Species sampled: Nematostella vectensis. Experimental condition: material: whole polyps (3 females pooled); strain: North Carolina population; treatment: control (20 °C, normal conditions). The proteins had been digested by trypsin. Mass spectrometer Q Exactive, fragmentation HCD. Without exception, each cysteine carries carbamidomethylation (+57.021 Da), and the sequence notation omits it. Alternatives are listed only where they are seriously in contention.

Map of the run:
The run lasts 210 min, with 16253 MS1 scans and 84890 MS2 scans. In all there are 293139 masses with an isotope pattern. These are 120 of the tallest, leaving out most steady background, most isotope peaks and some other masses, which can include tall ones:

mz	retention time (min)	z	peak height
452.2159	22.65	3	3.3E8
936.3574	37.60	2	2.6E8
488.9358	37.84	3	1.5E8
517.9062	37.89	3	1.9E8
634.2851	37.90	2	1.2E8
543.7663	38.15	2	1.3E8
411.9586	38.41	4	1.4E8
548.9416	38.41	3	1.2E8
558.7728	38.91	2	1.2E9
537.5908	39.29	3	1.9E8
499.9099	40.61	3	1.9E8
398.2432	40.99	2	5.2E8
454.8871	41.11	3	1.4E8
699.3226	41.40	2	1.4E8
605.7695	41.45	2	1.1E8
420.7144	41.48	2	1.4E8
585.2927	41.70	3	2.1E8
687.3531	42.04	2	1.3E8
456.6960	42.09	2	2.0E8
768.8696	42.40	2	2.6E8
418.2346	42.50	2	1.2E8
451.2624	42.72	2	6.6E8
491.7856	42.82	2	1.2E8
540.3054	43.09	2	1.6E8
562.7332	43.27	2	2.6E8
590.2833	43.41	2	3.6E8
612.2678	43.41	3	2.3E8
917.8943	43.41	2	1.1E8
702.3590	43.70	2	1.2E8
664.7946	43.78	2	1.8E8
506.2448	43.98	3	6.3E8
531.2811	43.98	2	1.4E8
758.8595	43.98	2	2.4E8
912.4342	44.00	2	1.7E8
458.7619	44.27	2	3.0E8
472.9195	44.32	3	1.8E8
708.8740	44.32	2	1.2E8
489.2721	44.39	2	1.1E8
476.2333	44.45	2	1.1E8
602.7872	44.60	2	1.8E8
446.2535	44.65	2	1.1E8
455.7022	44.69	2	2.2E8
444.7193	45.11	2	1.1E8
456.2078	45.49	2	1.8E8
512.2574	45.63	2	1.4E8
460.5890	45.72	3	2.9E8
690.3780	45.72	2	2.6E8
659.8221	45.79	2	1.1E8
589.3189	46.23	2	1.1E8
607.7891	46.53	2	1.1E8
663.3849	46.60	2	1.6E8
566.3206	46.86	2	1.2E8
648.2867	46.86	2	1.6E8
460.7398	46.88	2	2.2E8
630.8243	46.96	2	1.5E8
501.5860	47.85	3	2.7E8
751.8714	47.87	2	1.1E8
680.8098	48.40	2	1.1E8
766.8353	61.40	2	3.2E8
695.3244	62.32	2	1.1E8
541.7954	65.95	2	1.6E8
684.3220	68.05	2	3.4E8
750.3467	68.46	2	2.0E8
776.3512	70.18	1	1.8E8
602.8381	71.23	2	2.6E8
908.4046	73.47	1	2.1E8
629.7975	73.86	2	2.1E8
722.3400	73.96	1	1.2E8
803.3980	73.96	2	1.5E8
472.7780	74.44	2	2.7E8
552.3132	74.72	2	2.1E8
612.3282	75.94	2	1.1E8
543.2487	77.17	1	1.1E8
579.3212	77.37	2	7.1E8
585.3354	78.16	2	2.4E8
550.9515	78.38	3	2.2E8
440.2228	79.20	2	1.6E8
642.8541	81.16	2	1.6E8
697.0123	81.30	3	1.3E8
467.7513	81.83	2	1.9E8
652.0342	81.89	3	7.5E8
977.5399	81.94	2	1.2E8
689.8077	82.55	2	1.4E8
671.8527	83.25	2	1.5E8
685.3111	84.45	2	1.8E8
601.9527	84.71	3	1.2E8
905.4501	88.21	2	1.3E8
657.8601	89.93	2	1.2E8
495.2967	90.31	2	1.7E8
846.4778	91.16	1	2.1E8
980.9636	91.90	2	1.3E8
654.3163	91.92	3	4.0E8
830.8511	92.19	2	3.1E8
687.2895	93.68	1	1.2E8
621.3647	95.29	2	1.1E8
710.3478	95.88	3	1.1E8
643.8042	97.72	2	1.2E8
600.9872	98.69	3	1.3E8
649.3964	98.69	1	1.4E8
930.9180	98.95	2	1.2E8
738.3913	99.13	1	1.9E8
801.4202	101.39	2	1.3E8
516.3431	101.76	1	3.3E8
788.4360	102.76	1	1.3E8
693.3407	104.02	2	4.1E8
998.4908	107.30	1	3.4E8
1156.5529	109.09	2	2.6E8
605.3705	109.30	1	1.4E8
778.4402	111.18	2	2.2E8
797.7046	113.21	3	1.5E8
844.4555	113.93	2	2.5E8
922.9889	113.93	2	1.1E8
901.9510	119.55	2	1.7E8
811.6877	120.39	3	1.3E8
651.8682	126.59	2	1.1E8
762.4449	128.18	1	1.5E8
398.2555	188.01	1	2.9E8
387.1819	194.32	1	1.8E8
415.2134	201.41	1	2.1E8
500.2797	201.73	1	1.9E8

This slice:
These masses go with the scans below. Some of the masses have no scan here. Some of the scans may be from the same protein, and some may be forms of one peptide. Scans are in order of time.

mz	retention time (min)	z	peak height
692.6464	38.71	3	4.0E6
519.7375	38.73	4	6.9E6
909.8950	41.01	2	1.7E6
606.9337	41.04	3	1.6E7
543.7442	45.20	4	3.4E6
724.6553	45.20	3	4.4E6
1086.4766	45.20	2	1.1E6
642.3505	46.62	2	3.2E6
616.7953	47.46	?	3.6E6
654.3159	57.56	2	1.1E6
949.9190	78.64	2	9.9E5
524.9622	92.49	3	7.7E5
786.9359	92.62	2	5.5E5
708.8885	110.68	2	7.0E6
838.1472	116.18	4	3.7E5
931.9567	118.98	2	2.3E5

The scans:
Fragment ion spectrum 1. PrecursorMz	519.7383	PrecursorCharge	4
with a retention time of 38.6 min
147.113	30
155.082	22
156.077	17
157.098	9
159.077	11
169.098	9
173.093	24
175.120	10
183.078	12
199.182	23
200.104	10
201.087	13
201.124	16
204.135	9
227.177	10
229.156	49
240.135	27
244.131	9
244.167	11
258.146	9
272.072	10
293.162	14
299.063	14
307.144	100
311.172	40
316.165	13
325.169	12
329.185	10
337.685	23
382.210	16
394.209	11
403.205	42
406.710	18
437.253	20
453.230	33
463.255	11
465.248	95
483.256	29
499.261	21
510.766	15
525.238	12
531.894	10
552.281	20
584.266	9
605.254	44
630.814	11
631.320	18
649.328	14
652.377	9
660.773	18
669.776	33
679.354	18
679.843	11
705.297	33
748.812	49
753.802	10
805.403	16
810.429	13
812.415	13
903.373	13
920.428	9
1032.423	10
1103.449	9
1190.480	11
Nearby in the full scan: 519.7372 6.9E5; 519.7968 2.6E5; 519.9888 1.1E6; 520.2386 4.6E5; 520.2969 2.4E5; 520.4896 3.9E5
Interpreted peaks: 147.113 is y(1) +K, 307.144 is y(2) +C, 805.403 is y(6), 403.205 is y(6)^2, 920.428 is y(7) +D, 525.238 is y(8)^2 +E, 605.254 is y(9)^2 +C, 669.776 is y(10)^2 +E, 705.297 is y(11)^2 +A, 748.812 is y(12)^2 +S, 531.894 is y(13)^3 +P, 258.146 is b(2) +EK, 329.185 is b(3) +A, 483.256 is b(5) +PG, 660.773 is y(10)-H2O^2, 240.135 is b(2)-H2O, 311.172 is b(3)-H2O, 465.248 is b(5)-H2O, 649.328 is b(7)-H2O, 325.169 is b(7)-H2O^2, 155.082 is internal PG, 159.077 is internal SA, 169.098 is internal AP, 173.093 is internal AE-CO, 183.078 is internal AE-H2O, 201.087 is internal AE, 499.261 is internal DLRN
First choice: EKAPGPSAECEDLRNDCK
Probability: 99%
Other candidates: none close
Protein: ShKT domain-containing protein (NEMVEDRAFT_v1g241092, A7RW24)

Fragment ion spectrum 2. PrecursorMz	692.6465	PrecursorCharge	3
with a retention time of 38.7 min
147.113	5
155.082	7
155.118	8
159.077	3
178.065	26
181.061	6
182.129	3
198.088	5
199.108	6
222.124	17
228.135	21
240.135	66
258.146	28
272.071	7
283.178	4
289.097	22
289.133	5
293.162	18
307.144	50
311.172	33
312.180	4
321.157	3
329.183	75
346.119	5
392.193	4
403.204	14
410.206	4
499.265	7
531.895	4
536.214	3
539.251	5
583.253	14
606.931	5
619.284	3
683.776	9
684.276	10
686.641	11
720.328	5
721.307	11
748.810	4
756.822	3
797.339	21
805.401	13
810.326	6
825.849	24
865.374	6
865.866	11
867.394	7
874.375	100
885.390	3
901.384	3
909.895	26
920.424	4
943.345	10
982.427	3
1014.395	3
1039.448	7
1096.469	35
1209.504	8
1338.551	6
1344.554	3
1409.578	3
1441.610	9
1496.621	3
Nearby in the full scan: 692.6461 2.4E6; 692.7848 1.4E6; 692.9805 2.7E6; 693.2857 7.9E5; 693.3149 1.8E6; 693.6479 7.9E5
The same neutral mass as scan 1, at another charge and at about the same time. Shared peaks include scan 1's b(2), b(3), y(1), y(2), y(6), y(6)^2, y(7) and y(12)^2.
Interpreted peaks: 147.113 is y(1) +K, 307.144 is y(2) +C, 536.214 is y(4) +ND, 805.401 is y(6) +LR, 403.204 is y(6)^2, 920.424 is y(7) +D, 1209.504 is y(9) +CE, 1338.551 is y(10) +E, 1409.578 is y(11) +A, 1496.621 is y(12) +S, 748.810 is y(12)^2, 797.339 is y(13)^2 +P, 825.849 is y(14)^2 +G, 874.375 is y(15)^2 +P, 583.253 is y(15)^3, 909.895 is y(16)^2 +A, 606.931 is y(16)^3, 258.146 is b(2) +EK, 329.183 is b(3) +A, 885.390 is b(16)^2, 289.133 is y(2)-H2O, 865.374 is y(15)-H2O^2, 865.866 is y(15)-NH3^2, 901.384 is y(16)-NH3^2, 240.135 is b(2)-H2O, 311.172 is b(3)-H2O, 686.641 is precursor-H2O^3, 155.082 is internal PG, 159.077 is internal SA, 410.206 is internal PGPSA, 499.265 is internal DLRN, 539.251 is internal PGPSAE
First choice: EKAPGPSAECEDLRNDCK
Probability: 99%
Other candidates: none close
Protein: ShKT domain-containing protein (NEMVEDRAFT_v1g241092, A7RW24)

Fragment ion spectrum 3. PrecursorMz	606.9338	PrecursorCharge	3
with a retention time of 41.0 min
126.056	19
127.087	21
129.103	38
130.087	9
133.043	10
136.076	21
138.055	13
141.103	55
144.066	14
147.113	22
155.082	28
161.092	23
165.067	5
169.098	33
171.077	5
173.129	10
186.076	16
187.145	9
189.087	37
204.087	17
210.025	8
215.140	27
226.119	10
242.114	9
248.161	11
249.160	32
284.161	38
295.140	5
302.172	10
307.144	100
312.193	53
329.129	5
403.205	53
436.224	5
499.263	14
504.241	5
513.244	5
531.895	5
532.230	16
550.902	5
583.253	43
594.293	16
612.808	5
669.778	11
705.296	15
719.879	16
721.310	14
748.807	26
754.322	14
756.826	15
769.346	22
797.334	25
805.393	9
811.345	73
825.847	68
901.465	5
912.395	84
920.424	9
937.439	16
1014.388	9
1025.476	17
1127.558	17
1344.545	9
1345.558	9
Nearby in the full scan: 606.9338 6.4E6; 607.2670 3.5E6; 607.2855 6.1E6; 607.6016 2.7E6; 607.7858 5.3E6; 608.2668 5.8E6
Compared with scan 2, the neutral mass is about 257.14 Da lighter. Recurring here: scan 2's y(2), y(6), y(6)^2, y(7), y(12)^2, y(13)^2, y(14)^2 and y(15)^3. Shifted by that mass, divided by the ion's charge: scan 2's b(16)^2 to 756.826 (b(14)^2 here).
Interpreted peaks: 147.113 is y(1) +K, 307.144 is y(2) +C, 805.393 is y(6), 403.205 is y(6)^2, 920.424 is y(7) +D, 669.778 is y(10)^2 +ECE, 705.296 is y(11)^2 +A, 748.807 is y(12)^2 +S, 797.334 is y(13)^2 +P, 531.895 is y(13)^3, 825.847 is y(14)^2 +G, 550.902 is y(14)^3, 583.253 is y(15)^3 +P, 169.098 is b(2) +AP, 226.119 is b(3) +G, 1014.388 is b(10), 756.826 is b(14)^2, 129.103 is y(1)-H2O, 130.087 is y(1)-NH3, 141.103 is a(2), 242.114 is internal GPS, 499.263 is internal DLRN, 133.043 is C(cam) immonium
First choice: APGPSAECEDLRNDCK
Probability: 99%
Other candidates: none close
Protein: ShKT domain-containing protein (NEMVEDRAFT_v1g241092, A7RW24)

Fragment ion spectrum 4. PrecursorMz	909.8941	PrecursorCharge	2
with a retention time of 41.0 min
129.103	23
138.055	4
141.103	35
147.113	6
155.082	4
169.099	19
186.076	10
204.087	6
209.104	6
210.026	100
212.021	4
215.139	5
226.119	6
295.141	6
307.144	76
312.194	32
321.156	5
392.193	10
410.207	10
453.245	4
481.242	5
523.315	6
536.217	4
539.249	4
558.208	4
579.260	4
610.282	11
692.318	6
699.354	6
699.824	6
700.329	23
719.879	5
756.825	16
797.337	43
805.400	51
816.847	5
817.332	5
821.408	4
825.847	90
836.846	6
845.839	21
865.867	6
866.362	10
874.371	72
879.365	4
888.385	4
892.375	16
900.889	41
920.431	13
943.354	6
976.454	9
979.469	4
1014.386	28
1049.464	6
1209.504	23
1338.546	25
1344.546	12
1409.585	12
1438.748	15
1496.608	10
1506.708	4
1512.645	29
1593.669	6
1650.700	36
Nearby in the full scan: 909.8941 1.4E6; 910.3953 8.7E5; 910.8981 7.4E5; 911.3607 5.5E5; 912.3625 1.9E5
The same neutral mass as scan 3, in a different charge state and at about the same time. The peaks in common include that scan's b(10), b(14)^2, y(1), y(2), y(6), y(7), y(13)^2 and y(14)^2.
Interpreted peaks: 147.113 is y(1) +K, 307.144 is y(2) +C, 536.217 is y(4) +ND, 692.318 is y(5) +R, 805.400 is y(6) +L, 920.431 is y(7) +D, 1049.464 is y(8) +E, 1209.504 is y(9) +C, 1338.546 is y(10) +E, 1409.585 is y(11) +A, 1496.608 is y(12) +S, 1593.669 is y(13) +P, 797.337 is y(13)^2, 1650.700 is y(14) +G, 825.847 is y(14)^2, 874.371 is y(15)^2 +P, 169.099 is b(2) +AP, 226.119 is b(3) +G, 410.207 is b(5) +PS, 481.242 is b(6) +A, 610.282 is b(7) +E, 1014.386 is b(10) +CED, 1512.645 is b(14), 756.825 is b(14)^2, 836.846 is b(15)^2 +C, 129.103 is y(1)-H2O, 816.847 is y(14)-H2O^2, 817.332 is y(14)-NH3^2, 865.867 is y(15)-NH3^2, 392.193 is b(5)-H2O, 141.103 is a(2), 453.245 is a(6), 900.889 is precursor-H2O^2, 155.082 is internal PG, 539.249 is internal PGPSAE, 866.362 is y(15)-NH3^2 M+1
First choice: APGPSAECEDLRNDCK
Probability: 99%
Other candidates: none close
Protein: ShKT domain-containing protein (NEMVEDRAFT_v1g241092, A7RW24)

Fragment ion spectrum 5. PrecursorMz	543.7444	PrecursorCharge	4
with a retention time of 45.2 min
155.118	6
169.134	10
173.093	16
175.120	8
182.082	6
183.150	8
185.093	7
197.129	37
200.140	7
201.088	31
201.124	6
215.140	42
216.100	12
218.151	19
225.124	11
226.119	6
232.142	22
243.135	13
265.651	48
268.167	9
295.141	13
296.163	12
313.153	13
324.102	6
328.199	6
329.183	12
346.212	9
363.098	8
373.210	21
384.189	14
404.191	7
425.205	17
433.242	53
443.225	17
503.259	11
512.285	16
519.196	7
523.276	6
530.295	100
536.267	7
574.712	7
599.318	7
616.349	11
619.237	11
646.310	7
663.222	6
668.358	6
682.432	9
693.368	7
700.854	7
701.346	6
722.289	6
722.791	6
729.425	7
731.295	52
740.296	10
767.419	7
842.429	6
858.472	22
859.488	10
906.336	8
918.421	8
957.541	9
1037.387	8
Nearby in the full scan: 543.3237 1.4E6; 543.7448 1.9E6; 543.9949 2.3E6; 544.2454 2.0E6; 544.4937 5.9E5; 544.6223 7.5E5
Interpreted peaks: 218.151 is y(2) +AK, 346.212 is y(3) +Q, 433.242 is y(4) +S, 530.295 is y(5) +P, 265.651 is y(5)^2, 243.135 is b(2) +EL, 740.296 is b(12)^2, 200.140 is y(2)-H2O, 201.124 is y(2)-NH3, 328.199 is y(3)-H2O, 329.183 is y(3)-NH3, 512.285 is y(5)-H2O, 225.124 is b(2)-H2O, 296.163 is b(3)-H2O, 425.205 is b(4)-H2O, 731.295 is b(12)-H2O^2, 215.140 is a(2), 173.093 is internal AE-CO, 185.093 is internal PS, 201.088 is internal AE, 216.100 is internal SQ, 295.141 is internal PSQ-H2O, 313.153 is internal PSQ, 324.102 is internal YC, 363.098 is internal CSD, 384.189 is internal PSQA
First choice: ELAEMDKHYCSDYPSQAK
Probability: 90%
Other candidates: none close
Protein: ShKT domain-containing protein (NEMVEDRAFT_v1g241092, A7RW24)
Apparently also in the isolation window: KVELIVGDGR (2+), giving 175.120 is y(1), 232.142 is y(2), 404.191 is y(4), 503.259 is y(5), 729.425 is y(7), 858.472 is y(8), 957.541 is y(9)

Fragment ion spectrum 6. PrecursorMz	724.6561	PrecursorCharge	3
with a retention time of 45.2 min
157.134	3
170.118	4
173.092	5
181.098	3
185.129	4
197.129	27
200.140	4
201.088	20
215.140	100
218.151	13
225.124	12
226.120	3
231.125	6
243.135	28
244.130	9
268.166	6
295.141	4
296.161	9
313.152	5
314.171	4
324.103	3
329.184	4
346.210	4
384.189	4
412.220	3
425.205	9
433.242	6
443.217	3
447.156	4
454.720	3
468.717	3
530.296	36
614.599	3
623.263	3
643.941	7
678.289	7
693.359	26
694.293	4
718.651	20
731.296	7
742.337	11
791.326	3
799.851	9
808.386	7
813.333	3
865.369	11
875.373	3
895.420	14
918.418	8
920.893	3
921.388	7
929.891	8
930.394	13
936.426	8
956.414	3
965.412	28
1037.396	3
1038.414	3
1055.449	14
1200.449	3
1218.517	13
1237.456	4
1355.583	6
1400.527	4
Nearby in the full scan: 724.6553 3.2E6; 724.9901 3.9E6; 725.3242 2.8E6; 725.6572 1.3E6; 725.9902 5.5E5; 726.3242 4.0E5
Same neutral mass as scan 5, at another charge and at about the same time. Shared peaks include scan 5's b(2), y(2), y(3), y(4) and y(5).
Interpreted peaks: 218.151 is y(2) +AK, 346.210 is y(3) +Q, 433.242 is y(4) +S, 530.296 is y(5) +P, 693.359 is y(6) +Y, 808.386 is y(7) +D, 895.420 is y(8) +S, 1055.449 is y(9) +C, 1218.517 is y(10) +Y, 1355.583 is y(11) +H, 678.289 is y(11)^2, 742.337 is y(12)^2 +K, 799.851 is y(13)^2 +D, 865.369 is y(14)^2 +M, 929.891 is y(15)^2 +E, 965.412 is y(16)^2 +A, 643.941 is y(16)^3, 243.135 is b(2) +EL, 314.171 is b(3) +A, 443.217 is b(4) +E, 200.140 is y(2)-H2O, 329.184 is y(3)-NH3, 1038.414 is y(9)-NH3, 920.893 is y(15)-H2O^2, 921.388 is y(15)-NH3^2, 956.414 is y(16)-H2O^2, 225.124 is b(2)-H2O, 296.161 is b(3)-H2O, 425.205 is b(4)-H2O, 936.426 is b(8)-H2O, 468.717 is b(8)-H2O^2, 731.296 is b(12)-H2O^2, 215.140 is a(2), 718.651 is precursor-H2O^3, 157.134 is internal LA-CO, 173.092 is internal AE-CO, 185.129 is internal LA, 201.088 is internal AE, 244.130 is internal DK, 295.141 is internal PSQ-H2O, 313.152 is internal PSQ, 324.103 is internal YC, 384.189 is internal PSQA, 447.156 is internal AEMD, 930.394 is y(15)^2 M+1
First choice: ELAEMDKHYCSDYPSQAK
Probability: 99%
Other candidates: none close
Protein: ShKT domain-containing protein (NEMVEDRAFT_v1g241092, A7RW24)

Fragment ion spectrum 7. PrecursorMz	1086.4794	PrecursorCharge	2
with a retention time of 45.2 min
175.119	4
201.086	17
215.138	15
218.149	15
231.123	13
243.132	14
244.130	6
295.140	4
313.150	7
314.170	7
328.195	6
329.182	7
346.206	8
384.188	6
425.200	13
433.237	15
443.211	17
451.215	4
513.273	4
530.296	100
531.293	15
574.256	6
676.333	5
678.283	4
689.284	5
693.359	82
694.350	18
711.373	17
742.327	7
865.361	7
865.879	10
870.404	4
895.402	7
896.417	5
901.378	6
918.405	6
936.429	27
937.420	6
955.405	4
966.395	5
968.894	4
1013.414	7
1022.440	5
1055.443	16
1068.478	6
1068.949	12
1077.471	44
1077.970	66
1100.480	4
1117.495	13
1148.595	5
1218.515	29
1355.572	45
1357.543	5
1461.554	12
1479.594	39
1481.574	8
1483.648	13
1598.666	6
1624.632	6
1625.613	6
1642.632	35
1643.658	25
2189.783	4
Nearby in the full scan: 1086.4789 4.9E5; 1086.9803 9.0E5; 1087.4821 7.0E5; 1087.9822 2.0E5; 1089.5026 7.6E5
Same neutral mass as scan 6, at another charge and at about the same time. Shared peaks include that scan's y(6), y(8), y(9), y(10), y(11), y(11)^2, y(12)^2 and y(14)^2.
Interpreted peaks: 218.149 is y(2) +AK, 346.206 is y(3) +Q, 433.237 is y(4) +S, 530.296 is y(5) +P, 693.359 is y(6) +Y, 895.402 is y(8) +SD, 1055.443 is y(9) +C, 1218.515 is y(10) +Y, 1355.572 is y(11) +H, 678.283 is y(11)^2, 1483.648 is y(12) +K, 742.327 is y(12)^2, 1598.666 is y(13) +D, 865.361 is y(14)^2 +M, 243.132 is b(2) +EL, 314.170 is b(3) +A, 443.211 is b(4) +E, 574.256 is b(5) +M, 689.284 is b(6) +D, 1117.495 is b(9) +KHY, 1479.594 is b(12) +CSD, 1642.632 is b(13) +Y, 1013.414 is b(17)^2, 328.195 is y(3)-H2O, 329.182 is y(3)-NH3, 513.273 is y(5)-NH3, 676.333 is y(6)-NH3, 425.200 is b(4)-H2O, 936.429 is b(8)-H2O, 937.420 is b(8)-NH3, 1100.480 is b(9)-NH3, 1461.554 is b(12)-H2O, 1624.632 is b(13)-H2O, 1625.613 is b(13)-NH3, 968.894 is b(16)-H2O^2, 215.138 is a(2), 1077.471 is precursor-H2O^2, 1077.970 is precursor-NH3^2, 201.086 is internal AE, 244.130 is internal DK, 295.140 is internal PSQ-H2O, 313.150 is internal PSQ, 384.188 is internal PSQA
First choice: ELAEMDKHYCSDYPSQAK
Probability: 99%
Other candidates: none close
Protein: ShKT domain-containing protein (NEMVEDRAFT_v1g241092, A7RW24)

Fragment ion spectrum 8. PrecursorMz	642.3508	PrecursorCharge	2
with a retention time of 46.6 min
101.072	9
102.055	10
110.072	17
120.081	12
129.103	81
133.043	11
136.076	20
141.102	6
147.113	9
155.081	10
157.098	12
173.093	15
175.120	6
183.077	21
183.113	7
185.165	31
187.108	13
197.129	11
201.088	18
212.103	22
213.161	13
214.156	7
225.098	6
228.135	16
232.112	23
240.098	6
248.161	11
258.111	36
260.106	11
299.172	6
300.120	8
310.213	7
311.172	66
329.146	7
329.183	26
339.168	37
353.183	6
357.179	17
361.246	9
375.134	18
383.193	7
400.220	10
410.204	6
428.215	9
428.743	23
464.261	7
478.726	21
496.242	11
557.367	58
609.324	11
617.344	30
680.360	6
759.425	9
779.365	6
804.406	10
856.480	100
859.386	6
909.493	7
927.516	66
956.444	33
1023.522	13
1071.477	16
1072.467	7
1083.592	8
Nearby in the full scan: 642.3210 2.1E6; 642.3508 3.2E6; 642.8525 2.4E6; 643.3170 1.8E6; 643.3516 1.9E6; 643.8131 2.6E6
Interpreted peaks: 147.113 is y(1) +K, 248.161 is y(2) +T, 361.246 is y(3) +I, 557.367 is y(5) +PV, 759.425 is y(7) +SD, 856.480 is y(8) +P, 428.743 is y(8)^2, 927.516 is y(9) +A, 464.261 is y(9)^2, 201.088 is b(2) +EA, 258.111 is b(3) +G, 357.179 is b(4) +V, 428.215 is b(5) +A, 129.103 is y(1)-H2O, 183.077 is b(2)-H2O, 240.098 is b(3)-H2O, 339.168 is b(4)-H2O, 410.204 is b(5)-H2O, 102.055 is a(1), 173.093 is a(2), 329.183 is a(4), 400.220 is a(5), 157.098 is internal GV, 185.165 is internal VI-CO, 197.129 is internal PV, 213.161 is internal VI, 228.135 is internal AGV, 299.172 is internal AGVA, 300.120 is internal PSD, 310.213 is internal PVI, 496.242 is internal PSDPV, 609.324 is internal PSDPVI
First choice: EAGVAPSDPVITK
Probability: 99%
Other candidates: none close
Protein: Alpha-macroglobulin receptor-binding domain-containing protein (NEMVEDRAFT_v1g11150, A7SSB9)

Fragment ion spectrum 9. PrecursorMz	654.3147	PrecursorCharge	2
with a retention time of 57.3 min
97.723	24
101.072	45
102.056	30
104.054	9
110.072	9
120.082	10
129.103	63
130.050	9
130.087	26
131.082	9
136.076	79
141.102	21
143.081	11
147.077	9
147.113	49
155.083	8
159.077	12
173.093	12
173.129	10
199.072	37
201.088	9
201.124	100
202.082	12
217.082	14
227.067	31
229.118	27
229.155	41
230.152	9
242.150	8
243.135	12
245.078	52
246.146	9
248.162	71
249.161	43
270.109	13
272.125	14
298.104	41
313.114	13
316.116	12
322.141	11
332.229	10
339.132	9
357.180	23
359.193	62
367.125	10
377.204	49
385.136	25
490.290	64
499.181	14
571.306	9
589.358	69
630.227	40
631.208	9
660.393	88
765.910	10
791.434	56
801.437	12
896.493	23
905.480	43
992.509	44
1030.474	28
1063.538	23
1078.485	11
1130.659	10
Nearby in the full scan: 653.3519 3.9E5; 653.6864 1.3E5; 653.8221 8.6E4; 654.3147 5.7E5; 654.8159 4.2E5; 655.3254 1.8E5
Interpreted peaks: 147.113 is y(1) +K, 248.162 is y(2) +T, 377.204 is y(3) +E, 490.290 is y(4) +I, 589.358 is y(5) +V, 660.393 is y(6) +A, 791.434 is y(7) +M, 905.480 is y(8) +N, 992.509 is y(9) +S, 245.078 is b(2) +ED, 316.116 is b(3) +A, 129.103 is y(1)-H2O, 130.087 is y(1)-NH3, 230.152 is y(2)-H2O, 359.193 is y(3)-H2O, 227.067 is b(2)-H2O, 298.104 is b(3)-H2O, 385.136 is b(4)-H2O, 499.181 is b(5)-H2O, 630.227 is b(6)-H2O, 631.208 is b(6)-NH3, 102.056 is a(1), 217.082 is a(2), 131.082 is internal AS-CO, 159.077 is internal AS, 202.082 is internal SN, 243.135 is internal IE, 104.054 is M immonium
First choice: EDASNMAVIETK
Probability: 99%
Other candidates: none close
Protein: Alpha-macroglobulin receptor-binding domain-containing protein (NEMVEDRAFT_v1g11150, A7SSB9)

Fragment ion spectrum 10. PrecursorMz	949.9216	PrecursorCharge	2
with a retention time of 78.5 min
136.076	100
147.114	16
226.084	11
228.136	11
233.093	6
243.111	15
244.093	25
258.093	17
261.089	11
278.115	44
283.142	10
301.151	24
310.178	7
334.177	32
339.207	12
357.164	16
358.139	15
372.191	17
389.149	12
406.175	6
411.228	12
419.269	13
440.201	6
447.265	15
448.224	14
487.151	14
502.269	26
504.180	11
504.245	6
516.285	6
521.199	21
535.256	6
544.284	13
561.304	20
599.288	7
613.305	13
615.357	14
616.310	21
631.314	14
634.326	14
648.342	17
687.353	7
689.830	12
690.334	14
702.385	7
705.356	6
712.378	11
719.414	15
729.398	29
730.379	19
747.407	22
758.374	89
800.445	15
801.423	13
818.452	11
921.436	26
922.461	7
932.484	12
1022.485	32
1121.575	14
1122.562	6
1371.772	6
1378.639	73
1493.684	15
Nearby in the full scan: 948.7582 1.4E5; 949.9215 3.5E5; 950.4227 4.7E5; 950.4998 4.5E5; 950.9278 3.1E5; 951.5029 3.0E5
Interpreted peaks: 147.114 is y(1) +K, 310.178 is y(2) +Y, 411.228 is y(3) +T, 758.374 is y(6) +PSY, 921.436 is y(7) +Y, 1022.485 is y(8) +T, 1121.575 is y(9) +V, 1378.639 is y(11) +PC, 689.830 is y(11)^2, 1493.684 is y(12) +D, 278.115 is b(2) +YN, 406.175 is b(3) +Q, 521.199 is b(4) +D, 261.089 is b(2)-NH3, 389.149 is b(3)-NH3, 504.180 is b(4)-NH3, 243.111 is internal NQ, 244.093 is internal QD, 258.093 is internal PC, 357.164 is internal PCV, 358.139 is internal NQD, 136.076 is Y immonium, 690.334 is y(11)^2 M+1
First choice: YNQDPCVTYPSYTYK
Probability: 99%
Other candidates: none close
Protein: ShKT domain-containing protein (NEMVEDRAFT_v1g241092, A7RW24)

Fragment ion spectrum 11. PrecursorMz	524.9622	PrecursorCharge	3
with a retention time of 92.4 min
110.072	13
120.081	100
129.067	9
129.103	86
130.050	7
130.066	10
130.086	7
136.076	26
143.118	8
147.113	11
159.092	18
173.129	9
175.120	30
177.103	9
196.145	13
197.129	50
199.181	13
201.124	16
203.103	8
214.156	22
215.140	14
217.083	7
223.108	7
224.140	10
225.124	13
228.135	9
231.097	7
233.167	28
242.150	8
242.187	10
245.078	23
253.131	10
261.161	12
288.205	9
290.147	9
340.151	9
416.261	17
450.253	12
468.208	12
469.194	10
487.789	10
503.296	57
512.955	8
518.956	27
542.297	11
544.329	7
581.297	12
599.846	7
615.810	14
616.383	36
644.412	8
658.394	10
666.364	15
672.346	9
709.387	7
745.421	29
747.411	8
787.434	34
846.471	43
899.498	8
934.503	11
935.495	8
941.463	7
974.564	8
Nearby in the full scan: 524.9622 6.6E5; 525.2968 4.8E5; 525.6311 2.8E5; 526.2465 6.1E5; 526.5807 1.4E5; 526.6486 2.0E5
Interpreted peaks: 175.120 is y(1) +R, 288.205 is y(2) +L, 416.261 is y(3) +Q, 503.296 is y(4) +S, 616.383 is y(5) +L, 745.421 is y(6) +E, 846.471 is y(7) +T, 974.564 is y(8) +K, 487.789 is y(8)^2, 544.329 is y(9)^2 +L, 666.364 is y(11)^2 +DE, 242.150 is b(2) +QL, 599.846 is y(10)-H2O^2, 224.140 is b(2)-H2O, 225.124 is b(2)-NH3, 340.151 is b(3)-NH3, 468.208 is b(4)-H2O, 469.194 is b(4)-NH3, 581.297 is b(5)-H2O, 709.387 is b(6)-H2O, 214.156 is a(2), 518.956 is precursor-H2O^3
First choice: QLDELKTELSQLR
Probability: 99%
Other candidates: none close
Protein: Large ribosomal subunit protein uL29 (NEMVEDRAFT_v1g246818, A7SQT2)

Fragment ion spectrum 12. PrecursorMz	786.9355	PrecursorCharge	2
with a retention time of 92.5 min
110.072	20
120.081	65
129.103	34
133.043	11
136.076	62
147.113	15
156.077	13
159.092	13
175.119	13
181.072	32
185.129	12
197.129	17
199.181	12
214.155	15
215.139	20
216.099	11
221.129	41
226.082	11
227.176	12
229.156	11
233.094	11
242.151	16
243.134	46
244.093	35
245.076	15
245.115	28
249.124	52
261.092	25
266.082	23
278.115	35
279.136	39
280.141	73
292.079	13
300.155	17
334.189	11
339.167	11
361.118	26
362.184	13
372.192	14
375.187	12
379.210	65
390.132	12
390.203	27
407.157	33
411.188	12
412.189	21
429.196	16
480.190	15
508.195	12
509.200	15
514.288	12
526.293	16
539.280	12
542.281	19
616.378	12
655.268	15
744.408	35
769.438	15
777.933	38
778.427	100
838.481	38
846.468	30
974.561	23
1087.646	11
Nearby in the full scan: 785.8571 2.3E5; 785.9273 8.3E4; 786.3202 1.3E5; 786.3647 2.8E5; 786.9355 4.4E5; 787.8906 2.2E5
Same neutral mass as scan 11, at another charge and at about the same time. Shared peaks include scan 11's b(2), y(1), y(5), y(7) and y(8).
Interpreted peaks: 175.119 is y(1) +R, 616.378 is y(5), 846.468 is y(7) +TE, 974.561 is y(8) +K, 1087.646 is y(9) +L, 242.151 is b(2) +QL, 339.167 is b(3)-H2O, 214.155 is a(2), 777.933 is precursor-H2O^2, 778.427 is precursor-NH3^2
First choice: QLDELKTELSQLR
Probability: 99%
Other candidates: none close
Protein: Large ribosomal subunit protein uL29 (NEMVEDRAFT_v1g246818, A7SQT2)

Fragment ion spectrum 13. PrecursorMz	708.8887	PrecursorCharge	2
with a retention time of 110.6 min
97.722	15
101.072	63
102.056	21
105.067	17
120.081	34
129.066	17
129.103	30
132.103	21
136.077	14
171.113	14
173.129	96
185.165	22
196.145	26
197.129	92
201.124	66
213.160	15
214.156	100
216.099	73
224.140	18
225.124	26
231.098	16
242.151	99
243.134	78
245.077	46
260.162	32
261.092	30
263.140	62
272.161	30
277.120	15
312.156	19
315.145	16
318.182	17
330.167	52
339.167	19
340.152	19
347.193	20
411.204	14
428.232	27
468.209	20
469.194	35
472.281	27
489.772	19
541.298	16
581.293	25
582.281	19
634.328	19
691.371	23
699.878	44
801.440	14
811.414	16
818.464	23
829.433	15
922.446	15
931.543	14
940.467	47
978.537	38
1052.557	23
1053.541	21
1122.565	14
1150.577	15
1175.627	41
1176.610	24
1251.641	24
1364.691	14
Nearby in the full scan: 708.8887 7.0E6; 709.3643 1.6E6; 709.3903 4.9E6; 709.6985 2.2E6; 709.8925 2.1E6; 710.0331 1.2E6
Relative to scan 12, this peptide measures about 156.09 Da lighter. Shared peaks include scan 12's b(2). Moved by the same mass: that scan's y(8) to 818.464 (y(7) here), y(9) to 931.543 (y(8) here).
Interpreted peaks: 132.103 is y(1) +L, 260.162 is y(2) +Q, 347.193 is y(3) +S, 818.464 is y(7), 931.543 is y(8) +L, 1175.627 is y(10) +DE, 242.151 is b(2) +QL, 243.134 is y(2)-NH3, 330.167 is y(3)-NH3, 801.440 is y(7)-NH3, 224.140 is b(2)-H2O, 225.124 is b(2)-NH3, 339.167 is b(3)-H2O, 340.152 is b(3)-NH3, 468.209 is b(4)-H2O, 469.194 is b(4)-NH3, 581.293 is b(5)-H2O, 582.281 is b(5)-NH3, 811.414 is b(7)-NH3, 940.467 is b(8)-NH3, 1052.557 is b(9)-H2O, 1053.541 is b(9)-NH3, 634.328 is b(11)-H2O^2, 101.072 is a(1), 214.156 is a(2), 699.878 is precursor-H2O^2, 173.129 is internal LS-CO, 201.124 is internal LS, 216.099 is internal SQ, 231.098 is internal TE, 245.077 is internal DE, 472.281 is internal ELKT, 102.056 is E immonium
First choice: QLDELKTELSQL
Probability: 99%
Other candidates: none close
Protein: Large ribosomal subunit protein uL29 (NEMVEDRAFT_v1g246818, A7SQT2)

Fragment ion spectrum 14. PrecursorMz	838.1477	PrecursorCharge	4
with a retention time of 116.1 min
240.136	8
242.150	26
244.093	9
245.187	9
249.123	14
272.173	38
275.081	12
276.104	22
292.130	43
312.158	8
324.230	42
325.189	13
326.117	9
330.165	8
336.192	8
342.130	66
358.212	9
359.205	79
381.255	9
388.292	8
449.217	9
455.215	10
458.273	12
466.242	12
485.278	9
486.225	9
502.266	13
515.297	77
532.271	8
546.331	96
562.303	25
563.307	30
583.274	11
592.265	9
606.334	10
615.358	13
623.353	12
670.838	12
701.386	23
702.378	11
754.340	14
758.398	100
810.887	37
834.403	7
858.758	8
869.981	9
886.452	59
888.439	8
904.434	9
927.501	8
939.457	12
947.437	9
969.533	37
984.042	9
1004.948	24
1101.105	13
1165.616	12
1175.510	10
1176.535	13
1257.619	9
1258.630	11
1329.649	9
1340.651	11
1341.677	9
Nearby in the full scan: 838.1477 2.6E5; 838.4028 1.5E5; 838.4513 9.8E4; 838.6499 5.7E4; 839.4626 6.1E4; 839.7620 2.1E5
Interpreted peaks: 272.173 is y(2) +PR, 359.205 is y(3) +S, 458.273 is y(4) +V, 515.297 is y(5) +G, 701.386 is y(6) +W, 758.398 is y(7) +G, 886.452 is y(8) +Q, 1340.651 is y(12), 670.838 is y(12)^2, 485.278 is b(4), 834.403 is b(7) +PHD, 330.165 is b(9)^3 +GP, 754.340 is b(13)^2, 810.887 is b(14)^2 +L, 947.437 is b(16)^2 +WS, 1004.948 is b(17)^2 +D, 1175.510 is b(20)^2 +PED, 240.136 is b(2)-NH3, 486.225 is b(9)-NH3^2, 358.212 is a(3), 242.150 is internal IQ, 342.130 is internal DPE, 449.217 is internal VPHD, 455.215 is internal PEDI, 583.274 is internal PEDIQ
First choice: KQEVPHDGPMCDLLWSDPEDIQGWGVSPR via the M+1 peak
Probability: 99%
Other candidates: none close
Protein: Serine/threonine-protein phosphatase (NEMVEDRAFT_v1g177129, A7RFC7)

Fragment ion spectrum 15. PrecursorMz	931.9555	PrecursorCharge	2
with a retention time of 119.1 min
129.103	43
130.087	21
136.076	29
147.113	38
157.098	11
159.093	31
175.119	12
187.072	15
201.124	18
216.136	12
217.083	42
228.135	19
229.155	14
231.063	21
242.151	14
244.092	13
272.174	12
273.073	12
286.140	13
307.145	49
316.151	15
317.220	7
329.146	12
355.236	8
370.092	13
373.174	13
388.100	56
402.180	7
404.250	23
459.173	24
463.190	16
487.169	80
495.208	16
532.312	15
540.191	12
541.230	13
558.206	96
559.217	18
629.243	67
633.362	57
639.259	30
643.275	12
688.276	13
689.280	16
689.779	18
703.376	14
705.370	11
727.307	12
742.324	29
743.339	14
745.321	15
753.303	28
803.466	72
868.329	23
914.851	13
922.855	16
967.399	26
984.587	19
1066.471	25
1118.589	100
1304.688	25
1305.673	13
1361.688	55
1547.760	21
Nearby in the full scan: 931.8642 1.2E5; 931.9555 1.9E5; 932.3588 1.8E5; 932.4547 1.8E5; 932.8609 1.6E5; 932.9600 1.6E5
Interpreted peaks: 147.113 is y(1) +K, 317.220 is y(3) +GI, 404.250 is y(4) +S, 532.312 is y(5) +Q, 633.362 is y(6) +T, 803.466 is y(8) +GI, 1118.589 is y(10) +WE, 1361.688 is y(12) +GW, 1547.760 is y(14) +GE, 217.083 is b(2) +TD, 316.151 is b(3) +V, 373.174 is b(4) +G, 745.321 is b(7) +EGW, 129.103 is y(1)-H2O, 130.087 is y(1)-NH3, 541.230 is b(6)-H2O, 727.307 is b(7)-H2O, 244.092 is internal GEG, 286.140 is internal VGE, 159.093 is W immonium
First choice: TDVGEGWWEGITQSGIK
Probability: 99%
Other candidates: none close
Protein: Sorting nexin (NEMVEDRAFT_v1g176880, A7REN9)

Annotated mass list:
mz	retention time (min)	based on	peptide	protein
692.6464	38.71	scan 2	EKAPGPSAECEDLRNDCK	ShKT domain-containing protein (A7RW24)
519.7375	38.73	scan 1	EKAPGPSAECEDLRNDCK	ShKT domain-containing protein (A7RW24)
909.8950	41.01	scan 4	APGPSAECEDLRNDCK	ShKT domain-containing protein (A7RW24)
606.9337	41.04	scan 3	APGPSAECEDLRNDCK	ShKT domain-containing protein (A7RW24)
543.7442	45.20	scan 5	ELAEMDKHYCSDYPSQAK	ShKT domain-containing protein (A7RW24)
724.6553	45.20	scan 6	ELAEMDKHYCSDYPSQAK	ShKT domain-containing protein (A7RW24)
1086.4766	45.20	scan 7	ELAEMDKHYCSDYPSQAK	ShKT domain-containing protein (A7RW24)
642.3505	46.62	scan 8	EAGVAPSDPVITK	Alpha-macroglobulin receptor-binding domain-containing protein (A7SSB9)
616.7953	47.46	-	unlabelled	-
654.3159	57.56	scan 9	EDASNMAVIETK	Alpha-macroglobulin receptor-binding domain-containing protein (A7SSB9)
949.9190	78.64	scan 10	YNQDPCVTYPSYTYK	ShKT domain-containing protein (A7RW24)
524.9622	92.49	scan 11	QLDELKTELSQLR	Large ribosomal subunit protein uL29 (A7SQT2)
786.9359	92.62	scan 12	QLDELKTELSQLR	Large ribosomal subunit protein uL29 (A7SQT2)
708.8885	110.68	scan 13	QLDELKTELSQL	Large ribosomal subunit protein uL29 (A7SQT2)
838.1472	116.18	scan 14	KQEVPHDGPMCDLLWSDPEDIQGWGVSPR via the M+1 peak	Serine/threonine-protein phosphatase (A7RFC7)
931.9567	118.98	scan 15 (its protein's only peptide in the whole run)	TDVGEGWWEGITQSGIK	Sorting nexin (A7REN9) (rests on one peptide)

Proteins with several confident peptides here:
- Scans 1, 2, 3, 4, 5, 6, 7 and 10: 4 peptides of ShKT domain-containing protein (NEMVEDRAFT_v1g241092, A7RW24). These scans cover residues 43-60, 75-92 and 102-116 of its 131 residues.
- Scans 8 and 9: 2 peptides of Alpha-macroglobulin receptor-binding domain-containing protein (NEMVEDRAFT_v1g11150, A7SSB9). These scans cover residues 208-220 and 466-477 of its 547 residues.
- Scans 11, 12 and 13: 2 peptides of Large ribosomal subunit protein uL29 (NEMVEDRAFT_v1g246818, A7SQT2). These scans cover residues 20-32 of its 123 residues.